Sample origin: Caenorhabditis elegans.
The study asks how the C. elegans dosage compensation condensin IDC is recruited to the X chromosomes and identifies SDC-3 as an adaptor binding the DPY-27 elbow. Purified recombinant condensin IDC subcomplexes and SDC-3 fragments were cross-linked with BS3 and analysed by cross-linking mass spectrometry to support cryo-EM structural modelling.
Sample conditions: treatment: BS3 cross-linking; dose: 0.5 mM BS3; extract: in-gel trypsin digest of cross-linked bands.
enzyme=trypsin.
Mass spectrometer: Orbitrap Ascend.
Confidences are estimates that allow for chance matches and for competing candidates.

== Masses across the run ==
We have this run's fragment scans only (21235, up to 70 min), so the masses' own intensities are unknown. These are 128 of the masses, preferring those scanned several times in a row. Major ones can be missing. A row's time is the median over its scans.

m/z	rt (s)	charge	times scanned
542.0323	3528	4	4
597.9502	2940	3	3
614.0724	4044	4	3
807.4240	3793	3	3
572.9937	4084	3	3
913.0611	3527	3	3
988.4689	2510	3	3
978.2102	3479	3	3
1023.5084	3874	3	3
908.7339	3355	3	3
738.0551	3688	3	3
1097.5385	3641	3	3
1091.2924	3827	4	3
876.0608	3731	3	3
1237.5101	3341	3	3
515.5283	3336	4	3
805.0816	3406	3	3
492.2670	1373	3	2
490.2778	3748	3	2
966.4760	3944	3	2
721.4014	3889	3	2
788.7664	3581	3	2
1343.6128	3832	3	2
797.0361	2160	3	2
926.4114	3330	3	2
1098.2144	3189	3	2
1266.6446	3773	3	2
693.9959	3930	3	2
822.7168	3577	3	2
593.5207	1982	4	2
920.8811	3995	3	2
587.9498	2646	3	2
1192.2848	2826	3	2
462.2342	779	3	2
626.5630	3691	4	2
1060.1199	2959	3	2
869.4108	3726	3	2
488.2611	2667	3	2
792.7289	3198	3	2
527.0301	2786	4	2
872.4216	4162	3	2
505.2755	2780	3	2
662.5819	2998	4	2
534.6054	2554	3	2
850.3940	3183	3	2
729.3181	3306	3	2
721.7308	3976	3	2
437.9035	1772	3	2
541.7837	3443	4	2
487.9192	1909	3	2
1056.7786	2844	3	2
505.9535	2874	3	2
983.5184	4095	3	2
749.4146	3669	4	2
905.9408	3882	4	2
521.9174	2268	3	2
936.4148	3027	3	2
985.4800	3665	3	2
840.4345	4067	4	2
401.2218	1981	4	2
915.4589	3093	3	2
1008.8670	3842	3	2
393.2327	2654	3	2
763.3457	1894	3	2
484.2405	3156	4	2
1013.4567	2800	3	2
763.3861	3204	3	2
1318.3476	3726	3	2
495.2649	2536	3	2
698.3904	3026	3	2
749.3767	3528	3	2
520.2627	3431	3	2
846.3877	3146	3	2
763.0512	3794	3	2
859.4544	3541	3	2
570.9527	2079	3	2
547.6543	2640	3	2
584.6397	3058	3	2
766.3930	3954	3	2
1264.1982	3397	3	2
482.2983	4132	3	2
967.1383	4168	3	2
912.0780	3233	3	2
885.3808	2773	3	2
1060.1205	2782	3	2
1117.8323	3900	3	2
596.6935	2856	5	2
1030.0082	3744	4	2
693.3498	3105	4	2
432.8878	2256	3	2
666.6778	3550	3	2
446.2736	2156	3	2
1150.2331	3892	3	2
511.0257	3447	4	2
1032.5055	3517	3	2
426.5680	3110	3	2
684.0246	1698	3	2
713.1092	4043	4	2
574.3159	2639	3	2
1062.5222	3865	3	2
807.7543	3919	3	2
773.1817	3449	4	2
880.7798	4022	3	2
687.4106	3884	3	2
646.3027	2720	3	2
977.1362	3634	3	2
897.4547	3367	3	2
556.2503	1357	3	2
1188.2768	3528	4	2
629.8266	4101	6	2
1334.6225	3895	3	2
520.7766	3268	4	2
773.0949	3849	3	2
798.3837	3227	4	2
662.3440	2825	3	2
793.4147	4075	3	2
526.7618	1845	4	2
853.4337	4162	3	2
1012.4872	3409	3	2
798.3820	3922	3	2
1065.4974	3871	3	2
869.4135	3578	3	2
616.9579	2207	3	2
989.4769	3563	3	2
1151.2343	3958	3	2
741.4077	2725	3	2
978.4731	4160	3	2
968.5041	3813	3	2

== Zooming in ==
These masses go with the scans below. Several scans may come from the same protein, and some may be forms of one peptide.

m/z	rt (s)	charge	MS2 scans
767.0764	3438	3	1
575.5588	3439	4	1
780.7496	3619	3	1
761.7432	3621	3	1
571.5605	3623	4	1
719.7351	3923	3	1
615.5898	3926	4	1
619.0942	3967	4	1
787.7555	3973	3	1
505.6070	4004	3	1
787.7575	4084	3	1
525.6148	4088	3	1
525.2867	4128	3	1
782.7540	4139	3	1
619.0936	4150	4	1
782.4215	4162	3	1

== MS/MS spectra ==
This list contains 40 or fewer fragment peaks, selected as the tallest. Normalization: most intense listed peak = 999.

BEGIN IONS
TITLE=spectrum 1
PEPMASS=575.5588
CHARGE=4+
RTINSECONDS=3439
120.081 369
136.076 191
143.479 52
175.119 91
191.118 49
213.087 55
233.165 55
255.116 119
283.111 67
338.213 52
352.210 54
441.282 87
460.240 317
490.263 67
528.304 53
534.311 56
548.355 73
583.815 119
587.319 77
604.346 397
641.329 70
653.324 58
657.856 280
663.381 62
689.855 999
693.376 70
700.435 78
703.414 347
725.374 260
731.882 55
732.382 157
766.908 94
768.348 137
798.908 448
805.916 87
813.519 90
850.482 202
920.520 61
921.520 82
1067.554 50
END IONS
Peaks accounted for: 175.119 [y1 +R] | 548.355 [y4 +FLL] | 663.381 [y5 +D] | 920.520 [y7 +EK] | 1067.554 [y8 +M(+15.99)] | 583.815 [y9++ +V] | 641.329 [y10++ +D] | 689.855 [y11++ +P] | 460.240 [y11+++] | 725.374 [y12++ +A] | 798.908 [y13++ +F] | 441.282 [b4] | 604.346 [b5 +Y] | 703.414 [b6 +V] | 352.210 [b6++] | 850.482 [b7 +F] | 921.520 [b8 +A] | 657.856 [y11-CH4SO++] | 693.376 [y12-CH4SO++] | 766.908 [y13-CH4SO++] | 587.319 [b5-NH3] | 213.087 [PD internal] | 120.081 [Imm-F] | 136.076 [Imm-Y]
Interpretation: KAIQYVFAPDVM(+15.99)EKDFLLR 0.99
Source protein: Condensin complex subunit 1 (dpy-28, Q9U2M1)

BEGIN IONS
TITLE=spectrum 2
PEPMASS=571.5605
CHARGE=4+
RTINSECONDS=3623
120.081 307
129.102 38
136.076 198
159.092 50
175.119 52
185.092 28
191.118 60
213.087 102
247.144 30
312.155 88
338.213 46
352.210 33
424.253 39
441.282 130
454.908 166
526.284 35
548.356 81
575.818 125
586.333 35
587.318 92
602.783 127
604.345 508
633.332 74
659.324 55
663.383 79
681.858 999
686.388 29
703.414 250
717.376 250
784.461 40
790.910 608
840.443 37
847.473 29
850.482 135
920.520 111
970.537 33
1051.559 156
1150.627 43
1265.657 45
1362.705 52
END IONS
Relative to scan 1, this peptide measures about 15.99 Da lighter. Recurring here: that scan's b5, b6, b6++, b7, y1, y4, y5 and y7. Moved by the same mass, divided by the ion's charge: scan 1's y8 to 1051.559, y9++ to 575.818, y10++ to 633.332, y11++ to 681.858, y11+++ to 454.908.
Peaks accounted for: 175.119 [y1 +R] | 548.356 [y4 +FLL] | 663.383 [y5 +D] | 920.520 [y7 +EK] | 1051.559 [y8 +M] | 526.284 [y8++] | 1150.627 [y9 +V] | 575.818 [y9++] | 1265.657 [y10 +D] | 633.332 [y10++] | 1362.705 [y11 +P] | 681.858 [y11++] | 454.908 [y11+++] | 717.376 [y12++ +A] | 790.910 [y13++ +F] | 840.443 [y14++ +V] | 441.282 [b4] | 604.345 [b5 +Y] | 703.414 [b6 +V] | 352.210 [b6++] | 850.482 [b7 +F] | 424.253 [b4-NH3] | 586.333 [b5-H2O] | 587.318 [b5-NH3] | 686.388 [b6-NH3] | 185.092 [PD-CO internal] | 213.087 [PD internal] | 247.144 [VF internal] | 312.155 [PDV internal] | 120.081 [Imm-F] | 136.076 [Imm-Y]
Interpretation: KAIQYVFAPDVMEKDFLLR 0.99
Source protein: Condensin complex subunit 1 (dpy-28, Q9U2M1)

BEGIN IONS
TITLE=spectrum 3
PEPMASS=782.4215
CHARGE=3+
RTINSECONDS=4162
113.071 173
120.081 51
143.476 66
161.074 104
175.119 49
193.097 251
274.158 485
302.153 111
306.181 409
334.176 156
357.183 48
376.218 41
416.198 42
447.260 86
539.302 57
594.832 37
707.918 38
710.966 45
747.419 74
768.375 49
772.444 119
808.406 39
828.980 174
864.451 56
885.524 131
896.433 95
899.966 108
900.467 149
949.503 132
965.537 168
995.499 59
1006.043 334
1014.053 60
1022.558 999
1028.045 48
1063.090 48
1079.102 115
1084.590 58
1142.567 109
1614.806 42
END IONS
Peaks accounted for: 376.218 [y4] | 594.832 [y11++] | 707.918 [y13++ +LL] | 772.444 [y14++ +E] | 828.980 [y15++ +L] | 885.524 [y16++ +L] | 965.537 [y17++ +C(+57.02)] | 1022.558 [y18++ +N] | 1079.102 [y19++ +I] | 302.153 [b2 +(+57.02)-MI] | 416.198 [b3 +N] | 1014.053 [y18-NH3++] | 161.074 [a1] | 274.158 [a2]
Interpretation: (+57.02)-MINC(+57.02)LLELLELRVDTVAGTK 0.30; alternatively M(+57.02)INC(+57.02)LLELLELRVDTVAGTK 0.10
Source protein: Condensin complex subunit 1 (dpy-28, Q9U2M1), if the peptide is right

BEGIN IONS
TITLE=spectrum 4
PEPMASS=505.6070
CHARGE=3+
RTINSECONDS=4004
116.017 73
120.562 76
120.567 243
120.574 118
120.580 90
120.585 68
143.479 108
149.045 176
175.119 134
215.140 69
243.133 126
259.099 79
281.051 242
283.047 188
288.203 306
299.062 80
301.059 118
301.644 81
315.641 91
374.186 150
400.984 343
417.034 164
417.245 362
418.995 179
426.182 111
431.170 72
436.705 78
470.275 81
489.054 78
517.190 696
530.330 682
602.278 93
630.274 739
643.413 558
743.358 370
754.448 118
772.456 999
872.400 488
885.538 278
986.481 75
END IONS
Peaks accounted for: -
Interpretation: none found

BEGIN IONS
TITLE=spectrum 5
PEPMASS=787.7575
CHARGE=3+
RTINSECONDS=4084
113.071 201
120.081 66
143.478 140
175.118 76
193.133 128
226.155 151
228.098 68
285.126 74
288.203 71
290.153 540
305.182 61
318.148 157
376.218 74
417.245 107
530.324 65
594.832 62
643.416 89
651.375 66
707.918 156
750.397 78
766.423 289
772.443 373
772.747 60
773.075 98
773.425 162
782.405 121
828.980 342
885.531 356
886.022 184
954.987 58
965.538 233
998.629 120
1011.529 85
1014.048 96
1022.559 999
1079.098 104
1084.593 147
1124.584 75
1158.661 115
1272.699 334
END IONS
Peaks accounted for: 305.182 [y3 +GTK] | 376.218 [y4 +A] | 594.832 [y11++] | 651.375 [y12++ +L] | 707.918 [y13++ +L] | 772.443 [y14++ +E] | 828.980 [y15++ +L] | 965.538 [y17++ +C(+57.02)L] | 1022.559 [y18++ +N] | 1079.098 [y19++ +I] | 318.148 [b2 +(+57.02)-M(+15.99)I] | 1014.048 [y18-NH3++] | 290.153 [a2] | 766.423 [parent-CH4SO+++]
Interpretation: (+57.02)-M(+15.99)INC(+57.02)LLELLELRVDTVAGTK 0.85
Source protein: Condensin complex subunit 1 (dpy-28, Q9U2M1)

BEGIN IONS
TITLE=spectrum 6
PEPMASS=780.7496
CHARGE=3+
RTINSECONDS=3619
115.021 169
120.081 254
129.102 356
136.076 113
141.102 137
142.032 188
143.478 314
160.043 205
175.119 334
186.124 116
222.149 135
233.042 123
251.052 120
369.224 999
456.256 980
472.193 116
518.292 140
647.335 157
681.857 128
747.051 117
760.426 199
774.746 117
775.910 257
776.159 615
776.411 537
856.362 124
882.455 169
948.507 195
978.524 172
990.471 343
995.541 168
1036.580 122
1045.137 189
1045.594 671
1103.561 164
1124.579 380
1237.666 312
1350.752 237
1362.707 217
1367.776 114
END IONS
Peaks accounted for: 175.119 [y1 +R] | 1362.707 [y11] | 681.857 [y11++] | 120.081 [b2-H2O++] | 774.746 [parent-H2O+++] | 136.076 [Imm-Y]
Interpretation: K(+57.02)AIQYVFAPDVMEKDFLLR 0.25
Source protein: Condensin complex subunit 1 (dpy-28, Q9U2M1), if the peptide is right

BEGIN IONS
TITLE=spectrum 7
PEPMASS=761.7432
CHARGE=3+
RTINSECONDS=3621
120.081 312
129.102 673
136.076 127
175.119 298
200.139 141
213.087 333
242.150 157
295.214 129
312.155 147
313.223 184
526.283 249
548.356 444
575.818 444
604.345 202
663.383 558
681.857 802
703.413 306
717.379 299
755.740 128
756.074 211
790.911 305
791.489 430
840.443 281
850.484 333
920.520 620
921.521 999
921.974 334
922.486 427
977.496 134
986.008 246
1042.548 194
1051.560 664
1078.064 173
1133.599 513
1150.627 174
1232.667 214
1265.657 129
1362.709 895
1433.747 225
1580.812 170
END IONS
Same neutral mass as scan 2, in a different charge state and at about the same time. Shared peaks include scan 2's y9, y9++, y10, y11, y11++, y12++, y13++ and y14++.
Peaks accounted for: 175.119 [y1 +R] | 548.356 [y4 +FLL] | 663.383 [y5 +D] | 920.520 [y7 +EK] | 1051.560 [y8 +M] | 526.283 [y8++] | 1150.627 [y9 +V] | 575.818 [y9++] | 1265.657 [y10 +D] | 1362.709 [y11 +P] | 681.857 [y11++] | 1433.747 [y12 +A] | 717.379 [y12++] | 1580.812 [y13 +F] | 790.911 [y13++] | 840.443 [y14++ +V] | 921.974 [y15++ +Y] | 986.008 [y16++ +Q] | 1042.548 [y17++ +I] | 1078.064 [y18++ +A] | 200.139 [b2 +KA] | 313.223 [b3 +I] | 604.345 [b5 +QY] | 703.413 [b6 +V] | 850.484 [b7 +F] | 921.521 [b8 +A] | 1133.599 [b10 +PD] | 1232.667 [b11 +V] | 977.496 [y16-NH3++] | 295.214 [b3-H2O] | 755.740 [parent-H2O+++] | 756.074 [parent-NH3+++] | 213.087 [PD internal] | 242.150 [IQ internal] | 312.155 [PDV internal] | 120.081 [Imm-F] | 136.076 [Imm-Y]
Interpretation: KAIQYVFAPDVMEKDFLLR 0.99
Source protein: Condensin complex subunit 1 (dpy-28, Q9U2M1)

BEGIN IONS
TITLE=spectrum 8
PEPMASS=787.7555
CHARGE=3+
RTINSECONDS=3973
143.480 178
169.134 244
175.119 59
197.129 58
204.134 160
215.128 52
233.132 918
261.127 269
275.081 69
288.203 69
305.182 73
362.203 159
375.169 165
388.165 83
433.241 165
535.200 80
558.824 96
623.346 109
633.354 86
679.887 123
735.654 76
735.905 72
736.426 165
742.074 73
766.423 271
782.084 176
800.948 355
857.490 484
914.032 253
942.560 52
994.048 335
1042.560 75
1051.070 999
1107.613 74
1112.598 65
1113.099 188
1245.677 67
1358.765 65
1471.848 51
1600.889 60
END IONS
Peaks accounted for: -
Interpretation: no reliable match

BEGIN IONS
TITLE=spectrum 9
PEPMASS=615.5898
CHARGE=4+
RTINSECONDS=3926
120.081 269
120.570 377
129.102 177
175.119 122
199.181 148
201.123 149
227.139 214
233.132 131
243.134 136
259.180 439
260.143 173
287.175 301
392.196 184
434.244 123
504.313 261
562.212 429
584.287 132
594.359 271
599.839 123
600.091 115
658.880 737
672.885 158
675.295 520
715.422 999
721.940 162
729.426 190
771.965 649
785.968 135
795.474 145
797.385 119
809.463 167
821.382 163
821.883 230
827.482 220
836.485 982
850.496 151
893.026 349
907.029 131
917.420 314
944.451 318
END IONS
Peaks accounted for: 504.313 [y5] | 594.359 [y11++] | 658.880 [y12++ +E] | 715.422 [y13++ +L] | 771.965 [y14++ +L] | 836.485 [y15++ +E] | 893.026 [y16++ +L] | 562.212 [b4] | 675.295 [b5 +L] | 917.420 [b7 +LE] | 129.102 [y1-H2O] | 827.482 [y15-H2O++] | 260.143 [a2] | 201.123 [TV internal] | 243.134 [LE internal]
Interpretation: (+43.01)-MINC(+57.02)LLELLELRVDTVAGTKK 0.35
Source protein: Condensin complex subunit 1 (dpy-28, Q9U2M1), if the peptide is right

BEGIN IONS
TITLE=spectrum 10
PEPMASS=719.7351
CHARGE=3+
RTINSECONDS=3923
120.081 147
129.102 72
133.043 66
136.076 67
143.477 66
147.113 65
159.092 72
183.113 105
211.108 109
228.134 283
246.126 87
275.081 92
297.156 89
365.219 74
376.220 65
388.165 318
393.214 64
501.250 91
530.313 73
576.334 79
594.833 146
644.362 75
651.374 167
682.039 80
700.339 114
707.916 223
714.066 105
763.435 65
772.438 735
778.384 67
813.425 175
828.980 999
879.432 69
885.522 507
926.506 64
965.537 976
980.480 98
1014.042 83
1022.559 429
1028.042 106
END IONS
Relative to scan 5, the neutral mass is about 204.07 Da lighter. The peaks in common include that scan's y4, y11++, y12++, y13++, y14++, y15++, y17++ and y18++.
Peaks accounted for: 147.113 [y1 +K] | 376.220 [y4 +AGT] | 576.334 [y6 +TV] | 530.313 [y10++] | 594.833 [y11++ +E] | 651.374 [y12++ +L] | 707.916 [y13++ +L] | 772.438 [y14++ +E] | 828.980 [y15++ +L] | 885.522 [y16++ +L] | 965.537 [y17++ +C(+57.02)] | 1022.559 [y18++ +N] | 682.039 [y18+++] | 228.134 [b2 +IN] | 388.165 [b3 +C(+57.02)] | 501.250 [b4 +L] | 129.102 [y1-H2O] | 763.435 [y14-H2O++] | 1014.042 [y18-NH3++] | 211.108 [b2-NH3] | 714.066 [parent-NH3+++] | 275.081 [NC(+57.02) internal] | 133.043 [Imm-C(cam)]
Interpretation: INC(+57.02)LLELLELRVDTVAGTK 0.99
Source protein: Condensin complex subunit 1 (dpy-28, Q9U2M1)

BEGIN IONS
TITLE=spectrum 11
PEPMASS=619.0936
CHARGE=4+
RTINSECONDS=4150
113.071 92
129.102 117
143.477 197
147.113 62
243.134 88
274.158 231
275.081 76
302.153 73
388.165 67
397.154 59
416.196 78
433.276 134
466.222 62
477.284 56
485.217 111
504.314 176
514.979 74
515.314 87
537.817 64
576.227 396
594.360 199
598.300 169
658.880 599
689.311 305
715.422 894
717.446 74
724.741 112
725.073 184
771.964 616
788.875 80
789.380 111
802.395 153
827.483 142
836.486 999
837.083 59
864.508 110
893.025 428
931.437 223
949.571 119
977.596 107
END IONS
Peaks accounted for: 147.113 [y1 +K] | 433.276 [y4 +GTK] | 504.314 [y5 +A] | 537.817 [y10++] | 594.360 [y11++ +L] | 658.880 [y12++ +E] | 715.422 [y13++ +L] | 477.284 [y13+++] | 771.964 [y14++ +L] | 514.979 [y14+++] | 836.486 [y15++ +E] | 893.025 [y16++ +L] | 949.571 [y17++ +L] | 724.741 [y19+++ +NC(+57.02)] | 302.153 [b2 +(+57.02)-MI] | 416.196 [b3 +N] | 576.227 [b4 +C(+57.02)] | 689.311 [b5 +L] | 802.395 [b6 +L] | 931.437 [b7 +E] | 129.102 [y1-H2O] | 827.483 [y15-H2O++] | 274.158 [a2] | 243.134 [LE internal] | 275.081 [NC(+57.02) internal] | 388.165 [INC(+57.02) internal] | 515.314 [y14+++ 13C] | 725.073 [y19+++ 13C]
Interpretation: (+57.02)-MINC(+57.02)LLELLELRVDTVAGTKK 0.55; alternatively M(+57.02)INC(+57.02)LLELLELRVDTVAGTKK 0.15
Source protein: Condensin complex subunit 1 (dpy-28, Q9U2M1), if the peptide is right

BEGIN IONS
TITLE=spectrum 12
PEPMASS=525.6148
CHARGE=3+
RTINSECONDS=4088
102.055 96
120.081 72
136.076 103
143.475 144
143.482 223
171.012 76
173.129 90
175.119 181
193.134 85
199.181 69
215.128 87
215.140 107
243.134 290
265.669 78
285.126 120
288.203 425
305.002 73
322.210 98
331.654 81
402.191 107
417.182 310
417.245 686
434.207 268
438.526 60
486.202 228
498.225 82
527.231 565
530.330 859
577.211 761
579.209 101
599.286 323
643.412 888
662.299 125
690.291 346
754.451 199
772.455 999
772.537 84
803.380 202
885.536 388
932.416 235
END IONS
Peaks accounted for: 175.119 [y1 +R] | 288.203 [y2 +L] | 417.245 [y3 +E] | 530.330 [y4 +L] | 265.669 [y4++] | 643.412 [y5 +L] | 322.210 [y5++] | 772.455 [y6 +E] | 885.536 [y7 +L] | 417.182 [b3 +(+42.01)-M(+15.99)IN] | 577.211 [b4 +C(+57.02)] | 690.291 [b5 +L] | 803.380 [b6 +L] | 932.416 [b7 +E] | 754.451 [y6-H2O] | 285.126 [b2-H2O] | 662.299 [a5] | 215.140 [LE-CO internal] | 243.134 [LE internal] | 102.055 [Imm-E]
Interpretation: (+42.01)-M(+15.99)INC(+57.02)LLELLELR 0.85
Source protein: Condensin complex subunit 1 (dpy-28, Q9U2M1)

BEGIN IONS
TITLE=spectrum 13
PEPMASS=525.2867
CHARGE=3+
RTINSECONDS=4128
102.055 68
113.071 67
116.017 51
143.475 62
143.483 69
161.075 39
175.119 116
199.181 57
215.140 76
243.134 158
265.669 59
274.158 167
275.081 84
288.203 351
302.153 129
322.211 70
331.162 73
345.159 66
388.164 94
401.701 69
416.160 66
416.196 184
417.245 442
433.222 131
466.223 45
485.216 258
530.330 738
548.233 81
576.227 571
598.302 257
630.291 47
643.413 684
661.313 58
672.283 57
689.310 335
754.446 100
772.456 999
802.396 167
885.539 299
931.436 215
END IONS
Relative to scan 12, the neutral mass is about 0.98 Da lighter. Shared peaks include scan 12's y2, y3, y4, y4++, y5, y5++, y6 and y7. Moved by the same mass: that scan's b3 to 416.196, b4 to 576.227, b5 to 689.310, b6 to 802.396, b7 to 931.436.
Peaks accounted for: 175.119 [y1 +R] | 288.203 [y2 +L] | 417.245 [y3 +E] | 530.330 [y4 +L] | 265.669 [y4++] | 643.413 [y5 +L] | 322.211 [y5++] | 772.456 [y6 +E] | 885.539 [y7 +L] | 302.153 [b2 +(+57.02)-MI] | 416.196 [b3 +N] | 576.227 [b4 +C(+57.02)] | 689.310 [b5 +L] | 802.396 [b6 +L] | 931.436 [b7 +E] | 754.446 [y6-H2O] | 672.283 [b5-NH3] | 161.075 [a1] | 274.158 [a2] | 548.233 [a4] | 661.313 [a5] | 215.140 [LE-CO internal] | 243.134 [LE internal] | 275.081 [NC(+57.02) internal] | 388.164 [INC(+57.02) internal] | 102.055 [Imm-E]
Interpretation: (+57.02)-MINC(+57.02)LLELLELR 0.60; alternatively M(+57.02)INC(+57.02)LLELLELR 0.15
Source protein: Condensin complex subunit 1 (dpy-28, Q9U2M1), if the peptide is right

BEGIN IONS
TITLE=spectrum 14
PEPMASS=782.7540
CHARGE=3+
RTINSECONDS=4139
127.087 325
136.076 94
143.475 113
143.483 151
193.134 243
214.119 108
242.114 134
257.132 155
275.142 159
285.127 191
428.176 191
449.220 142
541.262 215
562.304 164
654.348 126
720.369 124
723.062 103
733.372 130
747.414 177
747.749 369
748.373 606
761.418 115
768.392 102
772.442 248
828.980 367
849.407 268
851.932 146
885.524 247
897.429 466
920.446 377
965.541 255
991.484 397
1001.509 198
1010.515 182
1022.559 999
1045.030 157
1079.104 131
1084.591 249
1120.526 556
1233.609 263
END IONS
Peaks accounted for: 772.442 [y14++] | 828.980 [y15++ +L] | 885.524 [y16++ +L] | 965.541 [y17++ +C(+57.02)] | 1022.559 [y18++ +N] | 1079.104 [y19++ +I] | 285.127 [b2-H2O] | 275.142 [a2] | 761.418 [parent-CH4SO+++]
Interpretation: (+42.01)-M(+15.99)INC(+57.02)LLELLELRVDTVAGTK 0.40
Source protein: Condensin complex subunit 1 (dpy-28, Q9U2M1), if the peptide is right

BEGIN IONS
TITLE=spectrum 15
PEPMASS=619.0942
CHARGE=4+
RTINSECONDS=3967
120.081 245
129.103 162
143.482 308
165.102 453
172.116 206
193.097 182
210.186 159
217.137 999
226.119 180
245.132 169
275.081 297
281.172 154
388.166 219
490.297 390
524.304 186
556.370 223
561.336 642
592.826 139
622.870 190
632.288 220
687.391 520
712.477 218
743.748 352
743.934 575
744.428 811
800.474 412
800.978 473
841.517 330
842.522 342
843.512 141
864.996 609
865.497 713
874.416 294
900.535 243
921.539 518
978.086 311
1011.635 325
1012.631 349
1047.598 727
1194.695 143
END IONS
Peaks accounted for: 490.297 [y4] | 561.336 [y5 +A] | 281.172 [y5++] | 622.870 [y11++] | 687.391 [y12++ +E] | 743.934 [y13++ +L] | 800.474 [y14++ +L] | 864.996 [y15++ +E] | 921.539 [y16++ +L] | 978.086 [y17++ +L] | 743.748 [y19+++ +NC(+57.02)] | 245.132 [b2 +MI] | 632.288 [b5 +NC(+57.02)L] | 874.416 [b7 +LE] | 129.103 [y1-H2O] | 744.428 [y7-NH3] | 217.137 [a2] | 275.081 [NC(+57.02) internal] | 388.166 [INC(+57.02) internal] | 800.978 [y14++ 13C] | 865.497 [y15++ 13C]
Interpretation: MINC(+57.02)LLELLELRVDTVAGTK(+57.02)K 0.70
Source protein: Condensin complex subunit 1 (dpy-28, Q9U2M1), if the peptide is right

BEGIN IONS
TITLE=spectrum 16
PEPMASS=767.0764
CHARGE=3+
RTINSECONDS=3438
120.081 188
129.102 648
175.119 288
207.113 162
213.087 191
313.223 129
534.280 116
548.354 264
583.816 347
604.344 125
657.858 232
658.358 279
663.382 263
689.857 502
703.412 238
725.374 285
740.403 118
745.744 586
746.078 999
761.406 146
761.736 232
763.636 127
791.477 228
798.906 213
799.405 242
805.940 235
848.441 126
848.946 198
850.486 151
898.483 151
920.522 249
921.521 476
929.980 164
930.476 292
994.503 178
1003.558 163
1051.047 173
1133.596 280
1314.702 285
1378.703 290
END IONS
Same neutral mass as scan 1, at another charge and at about the same time. Shared peaks include scan 1's y1, y4, y5, y7, y9++, y11++, y12++ and y13++.
Peaks accounted for: 175.119 [y1 +R] | 548.354 [y4 +FLL] | 663.382 [y5 +D] | 791.477 [y6 +K] | 920.522 [y7 +E] | 534.280 [y8++ +M(+15.99)] | 583.816 [y9++ +V] | 1378.703 [y11 +PD] | 689.857 [y11++] | 725.374 [y12++ +A] | 798.906 [y13++ +F] | 848.441 [y14++ +V] | 929.980 [y15++ +Y] | 313.223 [b3 +KAI] | 604.344 [b5 +QY] | 703.412 [b6 +V] | 850.486 [b7 +F] | 921.521 [b8 +A] | 1133.596 [b10 +PD] | 1003.558 [y8-CH4SO] | 1314.702 [y11-CH4SO] | 657.858 [y11-CH4SO++] | 745.744 [parent-CH4SO+++] | 761.406 [parent-NH3+++] | 213.087 [PD internal] | 120.081 [Imm-F] | 658.358 [y11-CH4SO++ 13C] | 746.078 [parent-CH4SO+++ 13C] | 761.736 [parent-NH3+++ 13C] | 799.405 [y13++ 13C] | 848.946 [y14++ 13C] | 930.476 [y15++ 13C]
Interpretation: KAIQYVFAPDVM(+15.99)EKDFLLR 0.99
Source protein: Condensin complex subunit 1 (dpy-28, Q9U2M1)

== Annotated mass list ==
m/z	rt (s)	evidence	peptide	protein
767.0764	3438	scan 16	KAIQYVFAPDVM(+15.99)EKDFLLR	dpy-28
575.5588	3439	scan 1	KAIQYVFAPDVM(+15.99)EKDFLLR	dpy-28
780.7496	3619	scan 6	K(+57.02)AIQYVFAPDVMEKDFLLR (only a guess)	dpy-28, if the peptide is right
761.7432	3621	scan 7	KAIQYVFAPDVMEKDFLLR	dpy-28
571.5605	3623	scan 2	KAIQYVFAPDVMEKDFLLR	dpy-28
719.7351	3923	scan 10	INC(+57.02)LLELLELRVDTVAGTK	dpy-28
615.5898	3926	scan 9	(+43.01)-MINC(+57.02)LLELLELRVDTVAGTKK (only a guess)	dpy-28, if the peptide is right
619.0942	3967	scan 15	MINC(+57.02)LLELLELRVDTVAGTK(+57.02)K (uncertain)	dpy-28, if the peptide is right
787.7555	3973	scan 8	unknown	-
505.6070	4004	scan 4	unknown	-
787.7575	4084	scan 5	(+57.02)-M(+15.99)INC(+57.02)LLELLELRVDTVAGTK	dpy-28
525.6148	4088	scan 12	(+42.01)-M(+15.99)INC(+57.02)LLELLELR	dpy-28
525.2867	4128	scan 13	(+57.02)-MINC(+57.02)LLELLELR (uncertain)	dpy-28, if the peptide is right
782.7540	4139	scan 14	(+42.01)-M(+15.99)INC(+57.02)LLELLELRVDTVAGTK (only a guess)	dpy-28, if the peptide is right
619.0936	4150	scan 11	(+57.02)-MINC(+57.02)LLELLELRVDTVAGTKK (uncertain)	dpy-28, if the peptide is right
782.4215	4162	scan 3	(+57.02)-MINC(+57.02)LLELLELRVDTVAGTK (only a guess)	dpy-28, if the peptide is right

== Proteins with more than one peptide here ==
- Scans 1, 2, 5, 7, 10, 12 and 16: 4 peptides of Condensin complex subunit 1 (dpy-28, Q9U2M1). These scans cover residues 208-227 and 229-247 of its 1499 residues. Scans 3, 6, 9, 11, 13, 14 and 15 may belong here too.